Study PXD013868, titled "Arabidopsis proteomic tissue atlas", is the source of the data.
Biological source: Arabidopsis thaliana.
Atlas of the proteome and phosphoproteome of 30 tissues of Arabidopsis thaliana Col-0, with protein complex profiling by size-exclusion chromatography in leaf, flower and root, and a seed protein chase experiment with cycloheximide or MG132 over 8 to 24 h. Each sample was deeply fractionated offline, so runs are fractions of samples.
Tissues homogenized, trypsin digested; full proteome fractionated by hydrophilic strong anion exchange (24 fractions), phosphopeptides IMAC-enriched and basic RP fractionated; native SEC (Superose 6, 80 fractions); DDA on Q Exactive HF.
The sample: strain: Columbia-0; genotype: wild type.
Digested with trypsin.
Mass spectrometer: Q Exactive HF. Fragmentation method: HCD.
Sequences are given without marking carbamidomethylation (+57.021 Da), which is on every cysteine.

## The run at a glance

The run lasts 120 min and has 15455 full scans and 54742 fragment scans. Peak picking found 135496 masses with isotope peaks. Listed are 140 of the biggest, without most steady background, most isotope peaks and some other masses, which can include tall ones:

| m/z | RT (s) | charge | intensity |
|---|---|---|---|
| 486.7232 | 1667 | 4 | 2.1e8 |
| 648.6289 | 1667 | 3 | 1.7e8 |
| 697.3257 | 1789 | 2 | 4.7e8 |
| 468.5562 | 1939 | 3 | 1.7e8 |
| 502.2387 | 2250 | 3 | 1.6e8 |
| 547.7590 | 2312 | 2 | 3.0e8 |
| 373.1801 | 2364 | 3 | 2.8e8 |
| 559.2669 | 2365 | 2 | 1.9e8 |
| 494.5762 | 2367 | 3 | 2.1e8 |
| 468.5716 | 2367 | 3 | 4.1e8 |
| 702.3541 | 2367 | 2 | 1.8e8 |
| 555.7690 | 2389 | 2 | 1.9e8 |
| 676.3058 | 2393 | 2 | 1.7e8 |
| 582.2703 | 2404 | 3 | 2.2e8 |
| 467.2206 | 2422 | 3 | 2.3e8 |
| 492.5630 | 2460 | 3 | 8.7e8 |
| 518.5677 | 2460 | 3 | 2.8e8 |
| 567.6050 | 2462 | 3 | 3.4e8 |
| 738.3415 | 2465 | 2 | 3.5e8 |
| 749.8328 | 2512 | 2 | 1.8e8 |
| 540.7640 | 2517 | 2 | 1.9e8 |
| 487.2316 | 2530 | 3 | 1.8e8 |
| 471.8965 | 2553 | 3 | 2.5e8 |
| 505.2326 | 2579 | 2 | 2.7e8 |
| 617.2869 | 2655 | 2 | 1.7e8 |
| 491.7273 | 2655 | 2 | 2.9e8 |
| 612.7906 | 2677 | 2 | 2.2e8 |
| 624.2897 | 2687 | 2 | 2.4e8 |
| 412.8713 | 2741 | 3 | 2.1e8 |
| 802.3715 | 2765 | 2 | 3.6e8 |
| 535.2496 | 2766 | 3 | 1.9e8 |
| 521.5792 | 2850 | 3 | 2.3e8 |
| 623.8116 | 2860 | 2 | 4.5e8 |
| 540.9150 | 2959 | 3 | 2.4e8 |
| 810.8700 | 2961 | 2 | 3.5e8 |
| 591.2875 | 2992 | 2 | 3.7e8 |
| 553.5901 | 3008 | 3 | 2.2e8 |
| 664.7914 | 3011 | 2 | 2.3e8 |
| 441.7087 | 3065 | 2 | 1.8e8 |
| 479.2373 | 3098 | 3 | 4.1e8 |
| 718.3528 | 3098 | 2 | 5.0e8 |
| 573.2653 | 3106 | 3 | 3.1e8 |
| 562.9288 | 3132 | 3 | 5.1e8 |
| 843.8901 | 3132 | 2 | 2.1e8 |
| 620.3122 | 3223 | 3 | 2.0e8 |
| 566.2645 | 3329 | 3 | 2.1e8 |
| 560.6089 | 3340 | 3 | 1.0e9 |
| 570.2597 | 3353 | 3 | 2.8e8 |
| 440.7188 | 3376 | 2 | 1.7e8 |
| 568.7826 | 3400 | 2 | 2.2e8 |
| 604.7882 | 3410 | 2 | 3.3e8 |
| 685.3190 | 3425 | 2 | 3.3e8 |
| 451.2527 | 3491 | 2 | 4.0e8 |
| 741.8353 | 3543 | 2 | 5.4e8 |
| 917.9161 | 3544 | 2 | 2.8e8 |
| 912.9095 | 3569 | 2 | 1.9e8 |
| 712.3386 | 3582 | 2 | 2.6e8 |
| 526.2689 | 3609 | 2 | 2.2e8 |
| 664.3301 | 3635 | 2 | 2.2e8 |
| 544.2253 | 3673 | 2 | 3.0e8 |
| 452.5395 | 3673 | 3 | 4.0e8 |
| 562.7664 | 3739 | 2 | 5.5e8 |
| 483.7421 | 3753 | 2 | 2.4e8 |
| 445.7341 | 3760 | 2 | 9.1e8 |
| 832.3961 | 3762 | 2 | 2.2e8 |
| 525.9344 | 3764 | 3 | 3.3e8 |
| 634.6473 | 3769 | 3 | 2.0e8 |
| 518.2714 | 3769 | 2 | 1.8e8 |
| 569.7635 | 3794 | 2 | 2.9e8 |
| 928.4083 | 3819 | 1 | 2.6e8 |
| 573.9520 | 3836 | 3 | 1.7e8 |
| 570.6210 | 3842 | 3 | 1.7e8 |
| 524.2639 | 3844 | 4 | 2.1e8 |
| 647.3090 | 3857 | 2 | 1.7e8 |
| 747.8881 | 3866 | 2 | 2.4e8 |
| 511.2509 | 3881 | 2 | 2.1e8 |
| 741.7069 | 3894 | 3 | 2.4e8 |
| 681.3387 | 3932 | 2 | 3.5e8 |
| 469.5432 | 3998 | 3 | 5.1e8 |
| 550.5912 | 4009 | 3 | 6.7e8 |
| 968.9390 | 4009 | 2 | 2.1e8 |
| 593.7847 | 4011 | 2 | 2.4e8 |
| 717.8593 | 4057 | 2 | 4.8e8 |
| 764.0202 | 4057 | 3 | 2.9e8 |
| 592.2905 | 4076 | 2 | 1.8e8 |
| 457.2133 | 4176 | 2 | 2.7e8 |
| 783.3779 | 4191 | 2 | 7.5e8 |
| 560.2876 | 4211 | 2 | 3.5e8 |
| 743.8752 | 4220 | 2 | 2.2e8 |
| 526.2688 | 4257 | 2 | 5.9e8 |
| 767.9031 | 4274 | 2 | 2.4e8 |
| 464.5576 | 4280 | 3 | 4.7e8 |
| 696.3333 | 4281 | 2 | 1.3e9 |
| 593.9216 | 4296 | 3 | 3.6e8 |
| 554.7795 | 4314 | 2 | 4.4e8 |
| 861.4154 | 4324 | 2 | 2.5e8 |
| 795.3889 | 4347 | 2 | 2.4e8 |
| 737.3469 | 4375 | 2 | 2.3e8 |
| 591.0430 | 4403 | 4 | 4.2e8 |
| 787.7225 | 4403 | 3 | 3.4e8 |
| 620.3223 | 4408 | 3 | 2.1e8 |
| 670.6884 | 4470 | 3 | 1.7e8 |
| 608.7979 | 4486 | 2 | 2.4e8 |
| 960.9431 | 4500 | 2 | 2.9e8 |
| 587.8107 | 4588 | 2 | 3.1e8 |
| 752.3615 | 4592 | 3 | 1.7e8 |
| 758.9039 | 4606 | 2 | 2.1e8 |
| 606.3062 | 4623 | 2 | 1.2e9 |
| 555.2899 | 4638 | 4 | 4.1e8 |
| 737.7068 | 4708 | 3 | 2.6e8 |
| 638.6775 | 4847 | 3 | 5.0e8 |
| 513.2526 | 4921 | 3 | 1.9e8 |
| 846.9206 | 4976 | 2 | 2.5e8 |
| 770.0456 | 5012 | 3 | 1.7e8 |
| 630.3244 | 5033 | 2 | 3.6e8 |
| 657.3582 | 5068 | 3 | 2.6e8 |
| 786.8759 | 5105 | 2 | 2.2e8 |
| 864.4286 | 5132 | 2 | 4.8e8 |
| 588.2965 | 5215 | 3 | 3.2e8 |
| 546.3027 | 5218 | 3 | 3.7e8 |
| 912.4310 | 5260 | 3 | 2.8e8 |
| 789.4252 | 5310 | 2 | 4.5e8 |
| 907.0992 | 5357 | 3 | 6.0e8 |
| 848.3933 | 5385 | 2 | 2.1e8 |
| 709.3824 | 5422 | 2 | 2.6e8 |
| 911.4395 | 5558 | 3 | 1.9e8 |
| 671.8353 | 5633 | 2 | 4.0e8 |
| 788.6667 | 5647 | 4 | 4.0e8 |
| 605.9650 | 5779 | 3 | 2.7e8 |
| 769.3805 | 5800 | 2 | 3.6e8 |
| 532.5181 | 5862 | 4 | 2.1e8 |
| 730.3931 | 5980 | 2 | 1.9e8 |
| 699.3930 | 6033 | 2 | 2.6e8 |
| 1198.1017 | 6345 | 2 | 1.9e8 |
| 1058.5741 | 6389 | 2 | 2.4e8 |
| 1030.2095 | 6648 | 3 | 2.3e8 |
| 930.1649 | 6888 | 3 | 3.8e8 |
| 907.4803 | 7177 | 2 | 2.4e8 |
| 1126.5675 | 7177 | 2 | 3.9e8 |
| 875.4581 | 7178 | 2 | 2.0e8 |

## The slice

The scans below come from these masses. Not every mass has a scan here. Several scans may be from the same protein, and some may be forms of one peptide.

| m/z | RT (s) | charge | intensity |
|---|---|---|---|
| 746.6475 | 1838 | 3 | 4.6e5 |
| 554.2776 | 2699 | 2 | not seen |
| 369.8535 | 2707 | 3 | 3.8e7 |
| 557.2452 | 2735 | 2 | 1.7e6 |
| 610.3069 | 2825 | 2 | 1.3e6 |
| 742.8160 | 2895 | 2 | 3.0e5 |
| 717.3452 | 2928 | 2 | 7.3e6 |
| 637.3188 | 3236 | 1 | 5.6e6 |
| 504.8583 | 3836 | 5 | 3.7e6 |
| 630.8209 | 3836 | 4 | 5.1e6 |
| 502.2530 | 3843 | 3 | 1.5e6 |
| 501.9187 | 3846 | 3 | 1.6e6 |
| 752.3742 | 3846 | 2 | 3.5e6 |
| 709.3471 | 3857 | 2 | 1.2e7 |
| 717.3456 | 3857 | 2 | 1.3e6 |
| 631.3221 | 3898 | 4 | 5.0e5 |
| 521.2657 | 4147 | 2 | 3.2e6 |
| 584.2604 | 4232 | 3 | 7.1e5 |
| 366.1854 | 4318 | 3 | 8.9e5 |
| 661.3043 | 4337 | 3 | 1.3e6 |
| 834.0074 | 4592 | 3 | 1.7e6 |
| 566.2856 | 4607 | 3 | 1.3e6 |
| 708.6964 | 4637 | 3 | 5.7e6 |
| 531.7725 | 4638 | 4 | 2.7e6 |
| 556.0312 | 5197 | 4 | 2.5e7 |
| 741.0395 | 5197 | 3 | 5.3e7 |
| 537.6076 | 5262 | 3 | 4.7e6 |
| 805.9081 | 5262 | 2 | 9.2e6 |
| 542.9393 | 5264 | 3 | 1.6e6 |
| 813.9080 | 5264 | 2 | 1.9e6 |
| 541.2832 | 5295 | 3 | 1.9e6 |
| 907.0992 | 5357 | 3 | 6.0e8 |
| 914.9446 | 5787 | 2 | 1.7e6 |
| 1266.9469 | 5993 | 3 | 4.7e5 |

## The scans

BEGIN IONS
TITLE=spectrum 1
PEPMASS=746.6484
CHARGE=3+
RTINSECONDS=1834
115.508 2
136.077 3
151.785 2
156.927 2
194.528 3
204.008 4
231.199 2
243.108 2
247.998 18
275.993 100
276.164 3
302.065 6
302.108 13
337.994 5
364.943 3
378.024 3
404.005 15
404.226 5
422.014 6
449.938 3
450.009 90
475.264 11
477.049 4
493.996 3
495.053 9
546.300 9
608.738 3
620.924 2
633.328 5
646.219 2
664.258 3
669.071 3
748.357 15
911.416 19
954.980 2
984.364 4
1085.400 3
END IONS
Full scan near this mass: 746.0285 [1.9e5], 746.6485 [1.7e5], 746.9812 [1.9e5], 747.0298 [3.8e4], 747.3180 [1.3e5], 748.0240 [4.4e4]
Peptide call: STAHDGGGDADTNQYDSAAGATR, 90%
From: Transcription factor bHLH129 (BHLH129, Q9ZW81)
Labelled peaks: Imm-Y (136.08) | y2 (276.16) | y4 (404.23) | y5 (475.26) | y6 (546.30) | y7 (633.33) | b14^2 (664.26) | y8 (748.36) | y9 (911.42) | b11 (984.36) | b12 (1085.40)

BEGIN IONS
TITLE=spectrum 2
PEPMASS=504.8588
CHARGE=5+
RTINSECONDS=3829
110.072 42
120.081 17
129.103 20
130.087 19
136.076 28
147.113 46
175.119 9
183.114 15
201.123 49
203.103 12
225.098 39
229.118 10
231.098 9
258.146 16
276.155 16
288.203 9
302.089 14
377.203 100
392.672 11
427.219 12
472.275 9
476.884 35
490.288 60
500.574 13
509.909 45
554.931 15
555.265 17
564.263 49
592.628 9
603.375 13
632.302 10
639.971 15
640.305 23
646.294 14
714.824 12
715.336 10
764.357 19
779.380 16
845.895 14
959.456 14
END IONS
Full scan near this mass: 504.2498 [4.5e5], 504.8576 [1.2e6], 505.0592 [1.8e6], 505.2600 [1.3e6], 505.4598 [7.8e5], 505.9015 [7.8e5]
Peptide call: SHAYTHSLEAGHHVYINLLTEK, 99%
From: Uncharacterized protein AT4g22290 (At4g22290, O49634)
Labelled peaks: Imm-H (110.07) | y1-H2O (129.10) | y1-NH3 (130.09) | Imm-Y (136.08) | y1 (147.11) | int(SL-H2O) (183.11) | int(SL) (201.12) | int(TE-CO) (203.10) | b2 (225.10) | int(TE) (231.10) | y2-H2O (258.15) | y2 (276.16) | y3 (377.20) | b7^2 (392.67) | y4-H2O (472.28) | b13^3 (476.88) | y4 (490.29) | b14^3 (509.91) | b15^3 (564.26) | y5 (603.38) | b17^3 (639.97) | b17^3+i (640.31) | b12^2 (646.29) | b13^2 (714.82) | b14^2 (764.36) | b15^2 (845.90) | b17^2 (959.46)

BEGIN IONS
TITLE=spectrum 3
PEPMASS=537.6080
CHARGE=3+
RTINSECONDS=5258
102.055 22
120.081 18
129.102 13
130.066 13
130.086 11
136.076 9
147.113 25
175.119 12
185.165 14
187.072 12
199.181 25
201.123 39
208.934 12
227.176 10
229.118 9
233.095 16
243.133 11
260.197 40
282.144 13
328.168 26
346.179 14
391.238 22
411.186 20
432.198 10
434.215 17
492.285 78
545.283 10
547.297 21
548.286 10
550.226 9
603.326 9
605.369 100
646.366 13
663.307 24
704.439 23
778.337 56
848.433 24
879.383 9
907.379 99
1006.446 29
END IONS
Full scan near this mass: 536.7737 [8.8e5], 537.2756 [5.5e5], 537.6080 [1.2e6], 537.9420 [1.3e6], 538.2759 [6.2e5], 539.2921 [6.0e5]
Peptide call: DIRYDDEVITMLK, 99%
From: Serine protease SPPA, chloroplastic (SPPA, Q9C9C0)
Labelled peaks: Imm-E (102.06) | y1-H2O (129.10) | y1-NH3 (130.09) | Imm-Y (136.08) | y1 (147.11) | a2 (201.12) | b2 (229.12) | int(TM) (233.10) | y2 (260.20) | int(ITM-H2O) (328.17) | int(ITM) (346.18) | y3 (391.24) | y4 (492.29) | b4 (548.29) | int(RYDD) (550.23) | y5 (605.37) | b5 (663.31) | y6 (704.44) | b6 (778.34) | a7 (879.38) | b7 (907.38) | b8 (1006.45)

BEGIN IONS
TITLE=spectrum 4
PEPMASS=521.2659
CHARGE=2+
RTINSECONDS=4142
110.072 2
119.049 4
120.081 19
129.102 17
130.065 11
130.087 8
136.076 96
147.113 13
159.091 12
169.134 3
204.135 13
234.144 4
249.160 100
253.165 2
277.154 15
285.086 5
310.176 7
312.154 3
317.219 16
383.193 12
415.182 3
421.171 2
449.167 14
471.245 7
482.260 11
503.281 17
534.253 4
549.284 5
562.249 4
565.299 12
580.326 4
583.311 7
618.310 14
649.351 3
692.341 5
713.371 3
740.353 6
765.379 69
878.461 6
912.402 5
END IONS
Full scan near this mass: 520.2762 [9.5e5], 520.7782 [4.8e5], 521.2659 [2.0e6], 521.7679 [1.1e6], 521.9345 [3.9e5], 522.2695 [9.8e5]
Peptide call: YIFDGEIGK, 99%
From: hypothetical protein (AT9943_LOCUS16656, A0A7G2F2F6)
Labelled peaks: Imm-F (120.08) | y1-H2O (129.10) | y1-NH3 (130.09) | Imm-Y (136.08) | y1 (147.11) | y2 (204.14) | a2 (249.16) | b2 (277.15) | y3 (317.22) | y7^2 (383.19) | int(DGEI) (415.18) | int(FDGE) (449.17) | y5 (503.28) | y6 (618.31) | y7 (765.38) | y8 (878.46)

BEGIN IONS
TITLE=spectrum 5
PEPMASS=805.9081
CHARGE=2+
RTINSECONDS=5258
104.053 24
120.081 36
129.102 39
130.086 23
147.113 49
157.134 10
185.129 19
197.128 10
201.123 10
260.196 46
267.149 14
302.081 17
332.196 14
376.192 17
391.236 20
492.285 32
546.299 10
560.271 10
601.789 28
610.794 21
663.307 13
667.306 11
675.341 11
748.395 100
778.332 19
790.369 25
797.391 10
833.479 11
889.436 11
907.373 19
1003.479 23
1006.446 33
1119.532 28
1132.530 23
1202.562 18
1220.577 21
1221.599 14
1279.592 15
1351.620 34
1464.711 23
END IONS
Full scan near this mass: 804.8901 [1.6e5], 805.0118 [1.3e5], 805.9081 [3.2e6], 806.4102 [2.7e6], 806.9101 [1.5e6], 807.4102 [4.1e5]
Same neutral mass as scan 3, in a different charge state and at about the same time. Shared peaks include that scan's b5, b6, b7, b8, y1, y2, y3 and y4.
Peptide call: DIRYDDEVITMLK, 99%
From: Serine protease SPPA, chloroplastic (SPPA, Q9C9C0)
Labelled peaks: Imm-M (104.05) | y1-H2O (129.10) | y1-NH3 (130.09) | y1 (147.11) | a2 (201.12) | y2 (260.20) | y3 (391.24) | y4 (492.29) | b9^2 (560.27) | b10-H2O^2 (601.79) | b10^2 (610.79) | b5 (663.31) | b11-H2O^2 (667.31) | y12^2 (748.40) | b6 (778.33) | p-NH3^2 (797.39) | y7 (833.48) | b7 (907.37) | b8 (1006.45) | b9 (1119.53) | b10-H2O (1202.56) | b10 (1220.58) | b11 (1351.62) | b12 (1464.71)

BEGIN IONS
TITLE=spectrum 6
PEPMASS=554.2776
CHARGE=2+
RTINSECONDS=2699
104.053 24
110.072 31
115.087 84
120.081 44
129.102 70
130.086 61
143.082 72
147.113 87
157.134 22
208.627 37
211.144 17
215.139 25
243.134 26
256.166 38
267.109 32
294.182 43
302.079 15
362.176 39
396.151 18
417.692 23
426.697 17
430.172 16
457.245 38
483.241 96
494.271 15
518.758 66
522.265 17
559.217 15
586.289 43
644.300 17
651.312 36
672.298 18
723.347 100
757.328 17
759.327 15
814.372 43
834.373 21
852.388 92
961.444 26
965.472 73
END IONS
Peptide call: AALEHEYFK, 99%
From: Cyclin-dependent kinase A-1 (CDKA-1, P24100)
Labelled peaks: Imm-H (110.07) | a2 (115.09) | Imm-F (120.08) | y1-H2O (129.10) | y1-NH3 (130.09) | b2 (143.08) | y1 (147.11) | int(LE-CO) (215.14) | int(LE) (243.13) | b3 (256.17) | int(EH) (267.11) | y2 (294.18) | y5^2 (362.18) | int(EHE) (396.15) | y6-H2O^2 (417.69) | y6^2 (426.70) | int(HEY) (430.17) | y3 (457.25) | y7^2 (483.24) | a5 (494.27) | y8^2 (518.76) | b5 (522.27) | int(EHEY) (559.22) | y4 (586.29) | b6 (651.31) | y5 (723.35) | b7 (814.37) | y6-H2O (834.37) | y6 (852.39) | b8 (961.44) | y7 (965.47)

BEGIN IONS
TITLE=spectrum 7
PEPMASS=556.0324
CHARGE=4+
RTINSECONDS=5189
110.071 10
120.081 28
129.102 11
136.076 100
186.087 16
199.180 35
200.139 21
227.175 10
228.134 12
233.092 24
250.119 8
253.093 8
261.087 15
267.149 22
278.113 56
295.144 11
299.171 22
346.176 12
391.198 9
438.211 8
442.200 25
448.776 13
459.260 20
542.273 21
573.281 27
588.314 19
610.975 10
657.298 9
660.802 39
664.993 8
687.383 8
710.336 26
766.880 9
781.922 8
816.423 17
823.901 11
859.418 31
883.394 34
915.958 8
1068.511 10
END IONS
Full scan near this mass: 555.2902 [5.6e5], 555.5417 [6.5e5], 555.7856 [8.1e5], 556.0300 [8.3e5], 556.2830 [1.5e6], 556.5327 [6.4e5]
Peptide call: YNLIANIVHDGKPEDGYFR, 99%
From: Uncharacterized protein AT4g22290 (At4g22290, O49634)
Labelled peaks: Imm-H (110.07) | Imm-F (120.08) | Imm-Y (136.08) | int(AN) (186.09) | int(LI-CO) (199.18) | int(NL-CO) (200.14) | int(LI) (227.18) | int(NL) (228.13) | a2 (250.12) | int(HD) (253.09) | b2-NH3 (261.09) | b2 (278.11) | int(IAN) (299.17) | b3 (391.20) | int(HDGK) (438.21) | y7^2 (442.20) | y4 (542.27) | y15^3 (573.28) | y16^3 (610.98) | y5 (657.30) | y11^2 (660.80) | y12^2 (710.34) | y13^2 (766.88) | y14^2 (823.90) | y15^2 (859.42) | y7 (883.39) | y16^2 (915.96) | y9 (1068.51)

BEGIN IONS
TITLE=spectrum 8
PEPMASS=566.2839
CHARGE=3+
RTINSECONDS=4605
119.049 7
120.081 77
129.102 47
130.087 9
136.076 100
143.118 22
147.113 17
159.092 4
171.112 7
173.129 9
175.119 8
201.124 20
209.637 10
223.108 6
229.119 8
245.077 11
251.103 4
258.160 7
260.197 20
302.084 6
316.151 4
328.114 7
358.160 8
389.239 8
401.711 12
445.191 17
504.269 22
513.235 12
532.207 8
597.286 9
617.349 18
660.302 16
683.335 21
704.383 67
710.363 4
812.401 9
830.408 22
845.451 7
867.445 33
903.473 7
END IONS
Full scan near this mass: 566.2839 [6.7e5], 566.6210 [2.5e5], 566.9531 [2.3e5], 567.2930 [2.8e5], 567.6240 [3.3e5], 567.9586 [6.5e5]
Peptide call: GIKPN(deam)DGFYSLDEIK, 90%
From: F7A19.31 protein (F7A19.31, Q9XI65)
Labelled peaks: Imm-F (120.08) | y1-H2O (129.10) | y1-NH3 (130.09) | Imm-Y (136.08) | a2 (143.12) | y1 (147.11) | b2 (171.11) | int(SL-CO) (173.13) | int(SL) (201.12) | int(YS-CO) (223.11) | int(LD) (229.12) | int(DE) (245.08) | int(YS) (251.10) | y2 (260.20) | int(SLD) (316.15) | int(PN(deam)D) (328.11) | int(LDE) (358.16) | y3 (389.24) | int(SLDE) (445.19) | y4 (504.27) | int(PN(deam)DGF) (532.21) | y5 (617.35) | b7 (683.34) | y6 (704.38) | b8-H2O (812.40) | b8 (830.41) | y7 (867.45)

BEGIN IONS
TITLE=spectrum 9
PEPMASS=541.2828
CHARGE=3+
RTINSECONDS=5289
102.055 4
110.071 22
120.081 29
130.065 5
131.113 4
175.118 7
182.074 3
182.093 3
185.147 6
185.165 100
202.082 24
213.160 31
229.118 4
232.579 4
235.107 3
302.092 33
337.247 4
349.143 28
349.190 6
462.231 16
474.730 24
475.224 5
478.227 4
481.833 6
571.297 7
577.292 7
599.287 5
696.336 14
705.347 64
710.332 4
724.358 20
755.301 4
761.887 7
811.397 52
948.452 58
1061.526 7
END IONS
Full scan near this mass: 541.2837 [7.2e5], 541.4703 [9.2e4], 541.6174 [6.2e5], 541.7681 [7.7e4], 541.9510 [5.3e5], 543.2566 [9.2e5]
Peptide call: VLSNFLHSFVESSR, 99%
From: Peroxisome biogenesis protein 5 (PEX5, Q9FMA3)
Labelled peaks: Imm-E (102.06) | Imm-H (110.07) | Imm-F (120.08) | y1 (175.12) | a2 (185.17) | int(SN) (202.08) | b2 (213.16) | int(VE) (229.12) | int(SF) (235.11) | int(LSNF) (462.23) | y8^2 (474.73) | y4 (478.23) | y5 (577.29) | y12-H2O^2 (696.34) | y12^2 (705.35) | y6 (724.36) | y13^2 (761.89) | y7 (811.40) | y8 (948.45) | y9 (1061.53)

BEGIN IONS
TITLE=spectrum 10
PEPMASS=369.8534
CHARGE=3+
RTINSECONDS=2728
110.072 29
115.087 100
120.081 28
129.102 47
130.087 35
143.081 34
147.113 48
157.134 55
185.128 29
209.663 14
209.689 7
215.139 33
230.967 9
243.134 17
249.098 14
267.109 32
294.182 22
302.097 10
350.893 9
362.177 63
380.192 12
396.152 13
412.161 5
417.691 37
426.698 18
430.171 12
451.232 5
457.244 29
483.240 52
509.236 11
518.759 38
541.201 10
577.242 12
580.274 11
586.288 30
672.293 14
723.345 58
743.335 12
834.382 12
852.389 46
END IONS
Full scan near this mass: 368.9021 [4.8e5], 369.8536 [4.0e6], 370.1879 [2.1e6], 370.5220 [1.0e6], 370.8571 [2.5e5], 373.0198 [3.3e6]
The same neutral mass as scan 6, in a different charge state and at about the same time. Recurring here: that scan's y3, y4, y5, y5^2, y6, y6^2, y7^2 and y8^2.
Peptide call: AALEHEYFK, 99%
From: Cyclin-dependent kinase A-1 (CDKA-1, P24100)
Labelled peaks: Imm-H (110.07) | a2 (115.09) | Imm-F (120.08) | y1-H2O (129.10) | y1-NH3 (130.09) | b2 (143.08) | y1 (147.11) | int(AL-CO) (157.13) | int(AL) (185.13) | int(LE-CO) (215.14) | int(LE) (243.13) | int(EH-H2O) (249.10) | int(EH) (267.11) | y2 (294.18) | y5^2 (362.18) | int(LEH) (380.19) | int(EHE) (396.15) | int(HEY-H2O) (412.16) | y6-H2O^2 (417.69) | y6^2 (426.70) | int(HEY) (430.17) | int(ALEH) (451.23) | y3 (457.24) | y7^2 (483.24) | int(LEHE) (509.24) | y8^2 (518.76) | int(HEYF) (577.24) | y4 (586.29) | y5 (723.35) | y6-H2O (834.38) | y6 (852.39)

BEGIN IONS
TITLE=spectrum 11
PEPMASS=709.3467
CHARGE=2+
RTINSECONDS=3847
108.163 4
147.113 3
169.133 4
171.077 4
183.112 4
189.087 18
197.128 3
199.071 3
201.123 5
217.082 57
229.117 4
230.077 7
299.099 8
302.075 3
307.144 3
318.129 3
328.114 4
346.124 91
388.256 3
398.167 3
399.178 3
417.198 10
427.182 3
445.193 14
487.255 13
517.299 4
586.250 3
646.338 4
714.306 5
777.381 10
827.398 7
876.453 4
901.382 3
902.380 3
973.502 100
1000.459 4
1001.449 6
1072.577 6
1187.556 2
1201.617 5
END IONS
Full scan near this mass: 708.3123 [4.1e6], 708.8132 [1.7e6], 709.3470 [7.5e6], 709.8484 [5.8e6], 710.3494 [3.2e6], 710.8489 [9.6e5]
Peptide call: SEEVPVMEEQLK, 99%
From: 3-hydroxyisobutyryl-CoA hydrolase-like protein 1, mitochondrial (At3g60510, Q5XF59)
Labelled peaks: y1 (147.11) | int(VP-CO) (169.13) | a2 (189.09) | int(VP) (197.13) | b2-H2O (199.07) | int(EV-CO) (201.12) | b2 (217.08) | int(EV) (229.12) | a3 (318.13) | b3-H2O (328.11) | b3 (346.12) | y3 (388.26) | a4 (417.20) | b4-H2O (427.18) | b4 (445.19) | y8^2 (487.26) | y4 (517.30) | int(PVMEE) (586.25) | y5 (646.34) | y6 (777.38) | y7 (876.45) | y8 (973.50) | y9 (1072.58) | y10 (1201.62)

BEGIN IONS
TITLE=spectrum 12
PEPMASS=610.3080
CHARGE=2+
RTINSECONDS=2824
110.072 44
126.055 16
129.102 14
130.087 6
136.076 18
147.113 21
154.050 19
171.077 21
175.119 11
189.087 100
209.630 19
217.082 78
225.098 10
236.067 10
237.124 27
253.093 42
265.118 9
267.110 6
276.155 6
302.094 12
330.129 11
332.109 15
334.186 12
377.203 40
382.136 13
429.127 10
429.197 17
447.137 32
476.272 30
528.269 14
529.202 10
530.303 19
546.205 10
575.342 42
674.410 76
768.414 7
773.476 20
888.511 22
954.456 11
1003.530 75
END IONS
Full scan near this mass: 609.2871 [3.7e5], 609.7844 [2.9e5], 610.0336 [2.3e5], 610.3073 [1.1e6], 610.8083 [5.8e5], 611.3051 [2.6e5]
Peptide call: SEDDVVVVTEK, 99%
From: tRNA pseudouridine(55) synthase (F18O22_250, Q9LY83)
Labelled peaks: y1-H2O (129.10) | y1-NH3 (130.09) | y1 (147.11) | a2 (189.09) | b2 (217.08) | y2 (276.16) | int(DDV) (330.13) | b3 (332.11) | y3 (377.20) | b4-H2O (429.13) | int(DDVV) (429.20) | b4 (447.14) | y4 (476.27) | b5 (546.21) | y5 (575.34) | y6 (674.41) | y7 (773.48) | y8 (888.51) | y9 (1003.53)
Likely interfering peptide: DHEFVNCVHEGTIETHQQVR, 4+, precursor 609.54. Ions: y1 (175.12) | b2 (253.09) | b3 (382.14) | b4 (529.20) | y4 (530.30) | y6 (768.41)

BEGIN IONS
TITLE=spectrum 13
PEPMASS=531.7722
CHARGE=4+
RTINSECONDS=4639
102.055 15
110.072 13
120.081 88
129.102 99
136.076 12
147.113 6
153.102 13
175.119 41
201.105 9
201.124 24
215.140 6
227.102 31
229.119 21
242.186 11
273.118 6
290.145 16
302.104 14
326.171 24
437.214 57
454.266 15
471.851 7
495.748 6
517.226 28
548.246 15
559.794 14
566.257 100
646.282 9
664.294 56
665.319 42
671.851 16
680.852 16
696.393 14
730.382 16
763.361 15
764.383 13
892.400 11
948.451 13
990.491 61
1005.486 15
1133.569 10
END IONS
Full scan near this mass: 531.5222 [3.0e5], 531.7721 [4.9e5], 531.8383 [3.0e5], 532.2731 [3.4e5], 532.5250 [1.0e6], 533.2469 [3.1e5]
Peptide call: KSDEGFVELKPEVVEFDR as its M+1 isotope, 99%
From: tRNA pseudouridine(55) synthase (F18O22_250, Q9LY83)
Labelled peaks: Imm-E (102.06) | Imm-F (120.08) | y1 (175.12) | int(VE-CO) (201.12) | int(PE) (227.10) | int(VE) (229.12) | int(LK) (242.19) | y2-NH3 (273.12) | y2 (290.15) | int(PEV) (326.17) | y3 (437.21) | int(KPEV) (454.27) | y8^2 (495.75) | b5 (517.23) | y4-H2O (548.25) | y9^2 (559.79) | y4 (566.26) | b6-H2O (646.28) | b6 (664.29) | y5 (665.32) | y11-H2O^2 (671.85) | y11^2 (680.85) | y12^2 (730.38) | b7 (763.36) | y6 (764.38) | b8 (892.40) | y8 (990.49) | b9 (1005.49) | b10 (1133.57)

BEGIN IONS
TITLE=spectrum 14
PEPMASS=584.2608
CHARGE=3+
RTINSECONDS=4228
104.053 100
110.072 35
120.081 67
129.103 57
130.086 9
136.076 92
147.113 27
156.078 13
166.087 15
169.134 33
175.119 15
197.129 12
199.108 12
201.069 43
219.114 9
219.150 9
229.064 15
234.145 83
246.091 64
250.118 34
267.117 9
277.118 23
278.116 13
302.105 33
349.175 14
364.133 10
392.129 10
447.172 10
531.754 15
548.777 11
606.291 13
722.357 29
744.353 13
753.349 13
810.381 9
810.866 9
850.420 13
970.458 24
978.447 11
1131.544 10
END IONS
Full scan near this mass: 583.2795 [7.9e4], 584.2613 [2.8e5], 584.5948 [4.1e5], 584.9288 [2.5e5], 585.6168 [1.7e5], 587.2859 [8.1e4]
Peptide call: MNYMDFVQHHVDSK, 99%
From: Glucose-1-phosphate adenylyltransferase large subunit 3, chloroplastic (APL3, P55231)
Labelled peaks: Imm-M (104.05) | Imm-H (110.07) | Imm-F (120.08) | y1-H2O (129.10) | y1-NH3 (130.09) | Imm-Y (136.08) | y1 (147.11) | y3-H2O^2 (166.09) | b2-NH3 (229.06) | y2 (234.15) | b2 (246.09) | int(NY-CO) (250.12) | int(NY) (278.12) | y3 (349.18) | b3-NH3 (392.13) | y9^2 (548.78) | y10^2 (606.29) | y6 (722.36) | y12-H2O^2 (744.35) | y12^2 (753.35) | y13^2 (810.38) | y7 (850.42)

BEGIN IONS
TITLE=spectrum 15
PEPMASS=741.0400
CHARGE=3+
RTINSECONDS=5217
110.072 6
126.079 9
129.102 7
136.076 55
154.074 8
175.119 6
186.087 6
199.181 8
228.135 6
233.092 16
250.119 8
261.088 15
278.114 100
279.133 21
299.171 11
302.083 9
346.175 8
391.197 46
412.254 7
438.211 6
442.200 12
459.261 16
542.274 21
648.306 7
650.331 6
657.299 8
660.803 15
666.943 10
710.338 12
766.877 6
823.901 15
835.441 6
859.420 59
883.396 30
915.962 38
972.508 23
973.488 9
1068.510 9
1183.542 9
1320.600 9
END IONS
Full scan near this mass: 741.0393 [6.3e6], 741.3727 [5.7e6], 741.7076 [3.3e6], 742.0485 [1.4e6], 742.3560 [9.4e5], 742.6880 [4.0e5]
Same neutral mass as scan 7, in a different charge state and at about the same time. The peaks in common include scan 7's y7^2, y9, y11^2, y12^2, y13^2, y14^2, y15^2 and y16^2.
Peptide call: YNLIANIVHDGKPEDGYFR, 99%
From: Uncharacterized protein AT4g22290 (At4g22290, O49634)
Labelled peaks: Imm-H (110.07) | Imm-Y (136.08) | y1 (175.12) | int(AN) (186.09) | int(NL) (228.14) | a2 (250.12) | b2-NH3 (261.09) | b2 (278.11) | int(IAN) (299.17) | b3 (391.20) | int(NLIA) (412.25) | int(HDGK) (438.21) | y7^2 (442.20) | y4 (542.27) | y5 (657.30) | y11^2 (660.80) | y12^2 (710.34) | y13^2 (766.88) | y14^2 (823.90) | y15^2 (859.42) | y7 (883.40) | y16^2 (915.96) | y17^2 (972.51) | y9 (1068.51) | y10 (1183.54) | y11 (1320.60)

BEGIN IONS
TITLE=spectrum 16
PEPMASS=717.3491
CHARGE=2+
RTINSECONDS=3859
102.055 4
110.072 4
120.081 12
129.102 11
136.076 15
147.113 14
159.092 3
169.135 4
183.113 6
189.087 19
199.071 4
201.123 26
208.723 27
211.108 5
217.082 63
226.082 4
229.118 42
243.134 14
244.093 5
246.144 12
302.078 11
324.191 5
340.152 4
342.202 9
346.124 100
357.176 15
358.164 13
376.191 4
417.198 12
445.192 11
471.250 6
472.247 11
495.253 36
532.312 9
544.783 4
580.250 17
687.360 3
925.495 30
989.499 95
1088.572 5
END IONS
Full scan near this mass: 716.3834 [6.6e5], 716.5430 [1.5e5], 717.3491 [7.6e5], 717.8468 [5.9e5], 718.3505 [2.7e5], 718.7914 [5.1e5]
Compared with scan 11, the neutral mass is about 16.00 Da heavier. The peaks in common include scan 11's b2, b3, b4 and y1. Moved by the same mass, divided by the ion's charge: that scan's y8 to 989.50, y8^2 to 495.25, y9 to 1088.57.
Peptide call: SEEVPVM(ox)EEQLK, 85% / something else, 15%
From: 3-hydroxyisobutyryl-CoA hydrolase-like protein 1, mitochondrial (At3g60510, Q5XF59)
Labelled peaks: Imm-E (102.06) | y1-H2O (129.10) | y1 (147.11) | a2 (189.09) | b2-H2O (199.07) | int(EV-CO) (201.12) | int(EV-H2O) (211.11) | b2 (217.08) | int(EV) (229.12) | int(EEV-H2O) (340.15) | b3 (346.12) | int(EEV) (358.16) | a4 (417.20) | b4 (445.19) | y8^2 (495.25) | y9^2 (544.78) | y8-CH4SO (925.50) | y8 (989.50) | y9 (1088.57)

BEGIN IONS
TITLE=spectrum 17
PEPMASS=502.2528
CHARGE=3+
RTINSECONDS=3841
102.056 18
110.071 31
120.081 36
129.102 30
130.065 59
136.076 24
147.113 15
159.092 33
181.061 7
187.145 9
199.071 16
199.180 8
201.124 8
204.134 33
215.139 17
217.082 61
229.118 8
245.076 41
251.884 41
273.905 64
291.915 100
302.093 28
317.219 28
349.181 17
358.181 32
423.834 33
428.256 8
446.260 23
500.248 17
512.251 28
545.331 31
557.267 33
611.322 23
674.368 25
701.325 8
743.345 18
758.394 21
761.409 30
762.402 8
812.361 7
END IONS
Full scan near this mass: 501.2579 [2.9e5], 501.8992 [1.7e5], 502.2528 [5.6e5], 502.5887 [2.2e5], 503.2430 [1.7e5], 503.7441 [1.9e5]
Peptide call: ERVDGWSEVELGK as its M+1 isotope, 99%
From: F-box protein PP2-B1 (PP2B1, Q6NPT8)
Labelled peaks: a1 (102.06) | y1-H2O (129.10) | y1 (147.11) | Imm-W (159.09) | y2 (204.13) | y3 (317.22) | y4-H2O (428.26) | y4 (446.26) | b4 (500.25) | y5 (545.33) | b5 (557.27) | y6 (674.37) | b6 (743.35) | y7 (761.41) | b7-H2O (812.36)

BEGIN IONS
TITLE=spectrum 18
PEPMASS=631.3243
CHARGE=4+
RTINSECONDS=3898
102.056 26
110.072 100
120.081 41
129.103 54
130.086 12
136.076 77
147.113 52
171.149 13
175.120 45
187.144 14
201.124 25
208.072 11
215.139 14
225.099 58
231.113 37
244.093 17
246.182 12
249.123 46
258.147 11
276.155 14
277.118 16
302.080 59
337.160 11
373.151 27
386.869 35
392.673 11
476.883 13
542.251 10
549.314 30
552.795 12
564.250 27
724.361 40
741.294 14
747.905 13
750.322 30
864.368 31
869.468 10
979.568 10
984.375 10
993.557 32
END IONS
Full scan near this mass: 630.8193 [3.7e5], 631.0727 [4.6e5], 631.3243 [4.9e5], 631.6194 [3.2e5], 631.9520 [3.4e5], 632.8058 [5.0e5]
Peptide call: SHAYTHSLEAGHHVYINLLTEK as its M+2 isotope, 90%
From: Uncharacterized protein AT4g22290 (At4g22290, O49634)
Labelled peaks: Imm-E (102.06) | Imm-H (110.07) | y1-H2O (129.10) | y1-NH3 (130.09) | Imm-Y (136.08) | y1 (147.11) | b2 (225.10) | y2-H2O (258.15) | y2 (276.16) | b7^2 (392.67) | b13^3 (476.88) | y13^2 (747.91) | y8 (993.56)

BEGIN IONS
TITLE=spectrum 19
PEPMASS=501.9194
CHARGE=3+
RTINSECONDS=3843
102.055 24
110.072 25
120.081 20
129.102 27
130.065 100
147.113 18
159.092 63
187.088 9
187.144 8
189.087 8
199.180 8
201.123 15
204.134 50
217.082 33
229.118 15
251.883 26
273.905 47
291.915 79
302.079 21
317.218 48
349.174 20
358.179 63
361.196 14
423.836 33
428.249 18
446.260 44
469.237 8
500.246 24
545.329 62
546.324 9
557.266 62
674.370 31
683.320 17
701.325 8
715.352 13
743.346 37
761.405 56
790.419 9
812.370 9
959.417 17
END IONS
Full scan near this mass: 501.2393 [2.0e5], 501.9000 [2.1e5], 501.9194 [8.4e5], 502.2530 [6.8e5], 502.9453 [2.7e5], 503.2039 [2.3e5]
Peptide call: ERVDGWSEVELGK, 99%
From: F-box protein PP2-B1 (PP2B1, Q6NPT8)
Labelled peaks: a1 (102.06) | y1-H2O (129.10) | y1 (147.11) | Imm-W (159.09) | int(SE-CO) (189.09) | int(EV-CO) (201.12) | y2 (204.13) | int(SE) (217.08) | int(EV) (229.12) | y3 (317.22) | y4-H2O (428.25) | y4 (446.26) | b4 (500.25) | y5 (545.33) | b5 (557.27) | y6 (674.37) | a6 (715.35) | b6 (743.35) | y7 (761.41) | b7-H2O (812.37) | b8 (959.42)

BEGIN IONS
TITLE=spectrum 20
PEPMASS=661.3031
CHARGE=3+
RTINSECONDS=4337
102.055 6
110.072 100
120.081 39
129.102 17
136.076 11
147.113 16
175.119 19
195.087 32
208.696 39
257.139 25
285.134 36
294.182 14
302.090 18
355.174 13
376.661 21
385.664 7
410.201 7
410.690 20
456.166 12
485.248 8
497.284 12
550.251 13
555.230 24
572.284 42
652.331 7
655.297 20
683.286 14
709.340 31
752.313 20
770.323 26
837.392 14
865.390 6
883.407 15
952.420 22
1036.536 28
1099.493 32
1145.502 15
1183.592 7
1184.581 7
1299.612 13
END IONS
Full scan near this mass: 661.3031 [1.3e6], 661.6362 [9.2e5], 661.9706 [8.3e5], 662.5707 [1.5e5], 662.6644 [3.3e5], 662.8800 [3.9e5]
Peptide call: HGTCVQSIFDQHSYFR, 99%
From: F7A19.31 protein (F7A19.31, Q9XI65)
Labelled peaks: Imm-H (110.07) | Imm-F (120.08) | Imm-Y (136.08) | y1 (175.12) | b2 (195.09) | y5^2 (355.17) | b7-H2O^2 (376.66) | b7^2 (385.66) | y6-H2O^2 (410.20) | y6-NH3^2 (410.69) | b4 (456.17) | y3 (485.25) | y8^2 (550.25) | b5 (555.23) | y4 (572.28) | p-H2O^3 (655.30) | b6 (683.29) | y5 (709.34) | b7-H2O (752.31) | b7 (770.32) | y6 (837.39) | b8-H2O (865.39) | b8 (883.41) | y7 (952.42) | y8 (1099.49) | b10 (1145.50) | y10 (1299.61)

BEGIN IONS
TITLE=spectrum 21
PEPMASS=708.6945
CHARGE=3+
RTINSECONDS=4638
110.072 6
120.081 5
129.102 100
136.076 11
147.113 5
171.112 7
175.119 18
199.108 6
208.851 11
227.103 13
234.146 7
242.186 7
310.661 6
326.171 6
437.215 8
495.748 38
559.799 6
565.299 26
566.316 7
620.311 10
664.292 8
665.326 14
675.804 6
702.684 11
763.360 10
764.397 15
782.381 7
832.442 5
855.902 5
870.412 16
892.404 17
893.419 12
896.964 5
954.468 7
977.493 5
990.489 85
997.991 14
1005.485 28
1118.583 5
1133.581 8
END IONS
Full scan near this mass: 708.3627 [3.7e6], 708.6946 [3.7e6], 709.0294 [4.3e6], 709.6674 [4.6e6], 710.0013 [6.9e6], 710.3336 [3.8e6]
Peptide call: KSDEGFVELKPEVVEFDR as its M+1 isotope, 99%
From: tRNA pseudouridine(55) synthase (F18O22_250, Q9LY83)
Labelled peaks: Imm-F (120.08) | y1 (175.12) | b2-NH3 (199.11) | int(PE) (227.10) | int(LK) (242.19) | int(PEV) (326.17) | y3 (437.22) | y8^2 (495.75) | y9^2 (559.80) | b6 (664.29) | y5 (665.33) | p-NH3^3 (702.68) | b7 (763.36) | y6 (764.40) | y14^2 (832.44) | b8 (892.40) | y15^2 (896.96) | y16^2 (954.47) | a9 (977.49) | y8 (990.49) | y17^2 (997.99) | b9 (1005.49) | y9 (1118.58) | b10 (1133.58)

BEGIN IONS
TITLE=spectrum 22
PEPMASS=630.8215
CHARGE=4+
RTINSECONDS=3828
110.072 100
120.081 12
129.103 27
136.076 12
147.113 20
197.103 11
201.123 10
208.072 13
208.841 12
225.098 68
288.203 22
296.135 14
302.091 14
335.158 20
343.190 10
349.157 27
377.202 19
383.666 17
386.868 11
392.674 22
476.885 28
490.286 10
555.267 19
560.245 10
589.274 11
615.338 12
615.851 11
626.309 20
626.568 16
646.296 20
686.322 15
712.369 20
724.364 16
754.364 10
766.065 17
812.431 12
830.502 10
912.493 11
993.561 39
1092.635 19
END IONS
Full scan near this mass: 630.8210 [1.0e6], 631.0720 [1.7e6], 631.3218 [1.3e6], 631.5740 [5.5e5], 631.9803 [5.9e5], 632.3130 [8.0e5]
The same neutral mass as scan 2, in a different charge state and at about the same time. Recurring here: scan 2's b2, b7^2, b12^2, b13^3, y1, y3 and y4.
Peptide call: SHAYTHSLEAGHHVYINLLTEK, 99%
From: Uncharacterized protein AT4g22290 (At4g22290, O49634)
Labelled peaks: Imm-H (110.07) | y1-H2O (129.10) | Imm-Y (136.08) | y1 (147.11) | a2 (197.10) | int(SL) (201.12) | b2 (225.10) | b3 (296.14) | b6^2 (349.16) | y3 (377.20) | b7-H2O^2 (383.67) | b7^2 (392.67) | b13^3 (476.89) | y4 (490.29) | b5 (560.25) | y10^2 (615.34) | p-H2O^4 (626.31) | p-NH3^4 (626.57) | b12^2 (646.30) | y20^3 (766.07) | y14^2 (812.43) | y7 (830.50) | y16^2 (912.49) | y8 (993.56) | y9 (1092.64)

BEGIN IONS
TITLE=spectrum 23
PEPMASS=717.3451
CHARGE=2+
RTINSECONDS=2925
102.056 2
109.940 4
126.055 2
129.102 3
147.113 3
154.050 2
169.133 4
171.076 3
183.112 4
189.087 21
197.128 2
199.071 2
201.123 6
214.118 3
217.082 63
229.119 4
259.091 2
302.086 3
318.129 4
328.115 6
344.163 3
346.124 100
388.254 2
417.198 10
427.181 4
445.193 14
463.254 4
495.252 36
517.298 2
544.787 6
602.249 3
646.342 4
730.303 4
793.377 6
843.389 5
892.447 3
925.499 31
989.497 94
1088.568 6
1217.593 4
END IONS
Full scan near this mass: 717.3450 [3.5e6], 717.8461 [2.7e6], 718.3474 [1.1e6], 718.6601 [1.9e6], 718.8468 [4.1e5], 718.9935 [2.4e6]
The same precursor as scan 16, but 16 min earlier. Recurring here: that scan's b2, b3, b4, y1, y8, y8^2, y9 and y9^2.
Peptide call: SEEVPVM(ox)EEQLK, 99%
From: 3-hydroxyisobutyryl-CoA hydrolase-like protein 1, mitochondrial (At3g60510, Q5XF59)
Labelled peaks: Imm-E (102.06) | y1-H2O (129.10) | y1 (147.11) | int(VP-CO) (169.13) | a2 (189.09) | int(VP) (197.13) | b2-H2O (199.07) | int(EV-CO) (201.12) | b2 (217.08) | int(EV) (229.12) | int(EE) (259.09) | a3 (318.13) | b3-H2O (328.12) | int(PVM(ox)) (344.16) | b3 (346.12) | y3 (388.25) | a4 (417.20) | b4-H2O (427.18) | b4 (445.19) | y8-CH4SO^2 (463.25) | y8^2 (495.25) | y4 (517.30) | y9^2 (544.79) | int(PVM(ox)EE) (602.25) | y5 (646.34) | int(PVM(ox)EEQ) (730.30) | y6 (793.38) | y7 (892.45) | y8-CH4SO (925.50) | y8 (989.50) | y9 (1088.57)

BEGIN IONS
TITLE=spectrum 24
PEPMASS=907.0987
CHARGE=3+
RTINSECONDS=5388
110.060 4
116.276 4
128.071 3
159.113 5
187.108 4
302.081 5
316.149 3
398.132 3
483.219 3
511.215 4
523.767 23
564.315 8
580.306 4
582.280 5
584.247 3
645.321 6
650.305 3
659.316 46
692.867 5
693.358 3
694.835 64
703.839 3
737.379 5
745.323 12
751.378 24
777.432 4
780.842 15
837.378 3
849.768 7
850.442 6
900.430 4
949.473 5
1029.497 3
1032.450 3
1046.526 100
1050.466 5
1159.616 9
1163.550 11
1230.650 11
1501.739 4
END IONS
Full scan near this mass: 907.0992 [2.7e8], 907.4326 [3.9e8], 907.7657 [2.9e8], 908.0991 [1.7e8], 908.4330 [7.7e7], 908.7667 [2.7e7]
Peptide call: unidentified

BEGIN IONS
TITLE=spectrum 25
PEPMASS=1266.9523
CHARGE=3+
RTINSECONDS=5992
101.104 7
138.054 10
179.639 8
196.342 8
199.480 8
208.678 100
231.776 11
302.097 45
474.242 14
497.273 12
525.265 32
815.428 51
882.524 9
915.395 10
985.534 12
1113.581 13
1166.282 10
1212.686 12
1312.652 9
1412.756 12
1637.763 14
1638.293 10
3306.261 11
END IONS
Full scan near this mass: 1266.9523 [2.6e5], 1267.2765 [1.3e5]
Peptide call: no peptide assigned

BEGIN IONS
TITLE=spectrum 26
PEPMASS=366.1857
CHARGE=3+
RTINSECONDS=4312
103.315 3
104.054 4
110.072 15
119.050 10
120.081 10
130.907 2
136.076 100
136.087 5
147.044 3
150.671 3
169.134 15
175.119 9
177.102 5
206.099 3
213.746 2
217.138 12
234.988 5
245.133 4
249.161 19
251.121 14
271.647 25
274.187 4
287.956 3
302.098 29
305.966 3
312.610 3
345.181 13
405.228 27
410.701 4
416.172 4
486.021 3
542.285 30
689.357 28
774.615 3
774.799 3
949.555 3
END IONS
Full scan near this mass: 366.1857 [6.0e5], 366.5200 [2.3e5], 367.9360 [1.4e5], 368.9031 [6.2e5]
Peptide call: YLMFHMVR, 99%
From: Uncharacterized protein AT4g22290 (At4g22290, O49634)
Labelled peaks: Imm-M (104.05) | Imm-H (110.07) | Imm-F (120.08) | Imm-Y (136.08) | y1 (175.12) | int(LM-CO) (217.14) | int(LM) (245.13) | a2 (249.16) | y4^2 (271.65) | y2 (274.19) | y5^2 (345.18) | y3 (405.23) | y6^2 (410.70) | int(MFH) (416.17) | y4 (542.29) | y5 (689.36)

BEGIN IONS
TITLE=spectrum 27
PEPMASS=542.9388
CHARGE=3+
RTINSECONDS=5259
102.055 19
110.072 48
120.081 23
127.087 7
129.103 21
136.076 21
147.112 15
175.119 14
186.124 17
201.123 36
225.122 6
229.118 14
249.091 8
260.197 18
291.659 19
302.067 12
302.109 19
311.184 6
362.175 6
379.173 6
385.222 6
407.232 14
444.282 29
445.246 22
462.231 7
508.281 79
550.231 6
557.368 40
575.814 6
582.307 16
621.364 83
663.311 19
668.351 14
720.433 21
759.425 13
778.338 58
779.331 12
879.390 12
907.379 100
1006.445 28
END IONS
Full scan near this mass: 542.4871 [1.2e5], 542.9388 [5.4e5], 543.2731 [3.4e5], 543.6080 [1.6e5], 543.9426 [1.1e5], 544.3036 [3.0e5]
Against scan 3, this peptide measures about 15.99 Da heavier. The peaks in common include scan 3's b2, b5, b6, b7, b8, y1 and y2. Moved by the same mass: scan 3's y3 to 407.23, y4 to 508.28, y5 to 621.36, y6 to 720.43.
Peptide call: DIRYDDEVITM(ox)LK, 99%
From: Serine protease SPPA, chloroplastic (SPPA, Q9C9C0)
Labelled peaks: Imm-E (102.06) | y1-H2O (129.10) | Imm-Y (136.08) | y1 (147.11) | a2 (201.12) | b2 (229.12) | int(TM(ox)) (249.09) | y2 (260.20) | y5^2 (311.18) | int(ITM(ox)) (362.18) | b3 (385.22) | y3 (407.23) | y4-CH4SO (444.28) | y4 (508.28) | y5-CH4SO (557.37) | y5 (621.36) | b5 (663.31) | y6 (720.43) | b6 (778.34) | a7 (879.39) | b7 (907.38) | b8 (1006.45)

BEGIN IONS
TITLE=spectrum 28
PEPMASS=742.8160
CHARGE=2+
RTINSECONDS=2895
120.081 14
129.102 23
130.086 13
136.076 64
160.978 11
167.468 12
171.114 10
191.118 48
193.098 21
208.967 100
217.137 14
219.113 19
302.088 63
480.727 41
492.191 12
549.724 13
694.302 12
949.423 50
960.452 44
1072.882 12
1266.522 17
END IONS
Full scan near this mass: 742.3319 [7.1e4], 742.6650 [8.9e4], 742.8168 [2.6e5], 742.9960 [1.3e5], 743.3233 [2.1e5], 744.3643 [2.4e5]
Peptide call: AFDDSPASSAEMEK, 60% / something else, 40%
From: Serine protease SPPA, chloroplastic (SPPA, Q9C9C0), if the peptide is right
Labelled peaks: Imm-F (120.08) | y1-H2O (129.10) | y1-NH3 (130.09) | a2 (191.12) | b2 (219.11) | y6 (694.30) | y9 (949.42) | y12 (1266.52)

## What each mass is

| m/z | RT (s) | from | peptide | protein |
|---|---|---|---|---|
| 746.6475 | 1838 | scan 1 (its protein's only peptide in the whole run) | STAHDGGGDADTNQYDSAAGATR | BHLH129 (rests on one peptide) |
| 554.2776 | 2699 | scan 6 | AALEHEYFK | CDKA-1 |
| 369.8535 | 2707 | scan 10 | AALEHEYFK | CDKA-1 |
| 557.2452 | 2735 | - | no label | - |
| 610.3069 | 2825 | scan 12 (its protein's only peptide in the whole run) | SEDDVVVVTEK | tRNA pseudouridine(55) synthase (Q9LY83) (rests on one peptide) |
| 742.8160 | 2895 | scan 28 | AFDDSPASSAEMEK (uncertain) | SPPA, if the peptide is right |
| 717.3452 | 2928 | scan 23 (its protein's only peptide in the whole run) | SEEVPVM(ox)EEQLK | At3g60510 (rests on one peptide) |
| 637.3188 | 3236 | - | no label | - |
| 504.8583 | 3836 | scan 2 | SHAYTHSLEAGHHVYINLLTEK | Uncharacterized protein AT4g22290 (O49634) |
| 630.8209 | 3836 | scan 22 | SHAYTHSLEAGHHVYINLLTEK | Uncharacterized protein AT4g22290 (O49634) |
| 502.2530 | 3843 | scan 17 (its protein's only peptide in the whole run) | ERVDGWSEVELGK as its M+1 isotope | PP2B1 (rests on one peptide) |
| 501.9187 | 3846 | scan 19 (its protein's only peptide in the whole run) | ERVDGWSEVELGK | PP2B1 (rests on one peptide) |
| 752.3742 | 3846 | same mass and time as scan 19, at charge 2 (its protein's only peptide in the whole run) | ERVDGWSEVELGK | PP2B1 (rests on one peptide) |
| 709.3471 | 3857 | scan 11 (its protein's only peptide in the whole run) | SEEVPVMEEQLK | At3g60510 (rests on one peptide) |
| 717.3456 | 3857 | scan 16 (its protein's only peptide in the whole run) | SEEVPVM(ox)EEQLK | At3g60510 (rests on one peptide) |
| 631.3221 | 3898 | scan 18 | SHAYTHSLEAGHHVYINLLTEK as its M+2 isotope | Uncharacterized protein AT4g22290 (O49634) |
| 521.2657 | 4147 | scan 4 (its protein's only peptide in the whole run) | YIFDGEIGK | hypothetical protein (A0A7G2F2F6) (rests on one peptide) |
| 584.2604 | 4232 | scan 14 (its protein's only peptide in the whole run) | MNYMDFVQHHVDSK | APL3 (rests on one peptide) |
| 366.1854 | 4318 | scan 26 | YLMFHMVR | Uncharacterized protein AT4g22290 (O49634) |
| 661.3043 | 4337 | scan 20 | HGTCVQSIFDQHSYFR | F7A19.31 |
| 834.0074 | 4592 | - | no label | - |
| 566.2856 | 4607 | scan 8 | GIKPN(deam)DGFYSLDEIK | F7A19.31 |
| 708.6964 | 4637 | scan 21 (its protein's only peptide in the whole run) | KSDEGFVELKPEVVEFDR as its M+1 isotope | tRNA pseudouridine(55) synthase (Q9LY83) (rests on one peptide) |
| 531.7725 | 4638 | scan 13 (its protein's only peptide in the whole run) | KSDEGFVELKPEVVEFDR as its M+1 isotope | tRNA pseudouridine(55) synthase (Q9LY83) (rests on one peptide) |
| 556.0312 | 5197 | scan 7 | YNLIANIVHDGKPEDGYFR | Uncharacterized protein AT4g22290 (O49634) |
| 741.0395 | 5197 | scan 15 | YNLIANIVHDGKPEDGYFR | Uncharacterized protein AT4g22290 (O49634) |
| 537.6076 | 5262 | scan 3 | DIRYDDEVITMLK | SPPA |
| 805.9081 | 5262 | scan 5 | DIRYDDEVITMLK | SPPA |
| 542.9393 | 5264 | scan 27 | DIRYDDEVITM(ox)LK | SPPA |
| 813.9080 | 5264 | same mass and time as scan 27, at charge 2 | DIRYDDEVITM(ox)LK | SPPA |
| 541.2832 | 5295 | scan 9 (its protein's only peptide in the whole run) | VLSNFLHSFVESSR | PEX5 (rests on one peptide) |
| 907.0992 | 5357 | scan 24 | no label | - |
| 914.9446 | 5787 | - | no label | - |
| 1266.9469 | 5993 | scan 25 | no label | - |

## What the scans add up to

- Scans 2, 7, 15, 18, 22 and 26: 3 peptides of Uncharacterized protein AT4g22290 (At4g22290, O49634). These scans cover residues 587-608, 852-859 and 914-932 of its 974 residues.
- Scans 8 and 20: 2 peptides of F7A19.31 protein (F7A19.31, Q9XI65). These scans cover residues 122-137 and 156-170 of its 248 residues.
- Scans 12, 13 and 21: 2 peptides of tRNA pseudouridine(55) synthase (F18O22_250, Q9LY83). These scans cover residues 142-159 and 266-276 of its 540 residues.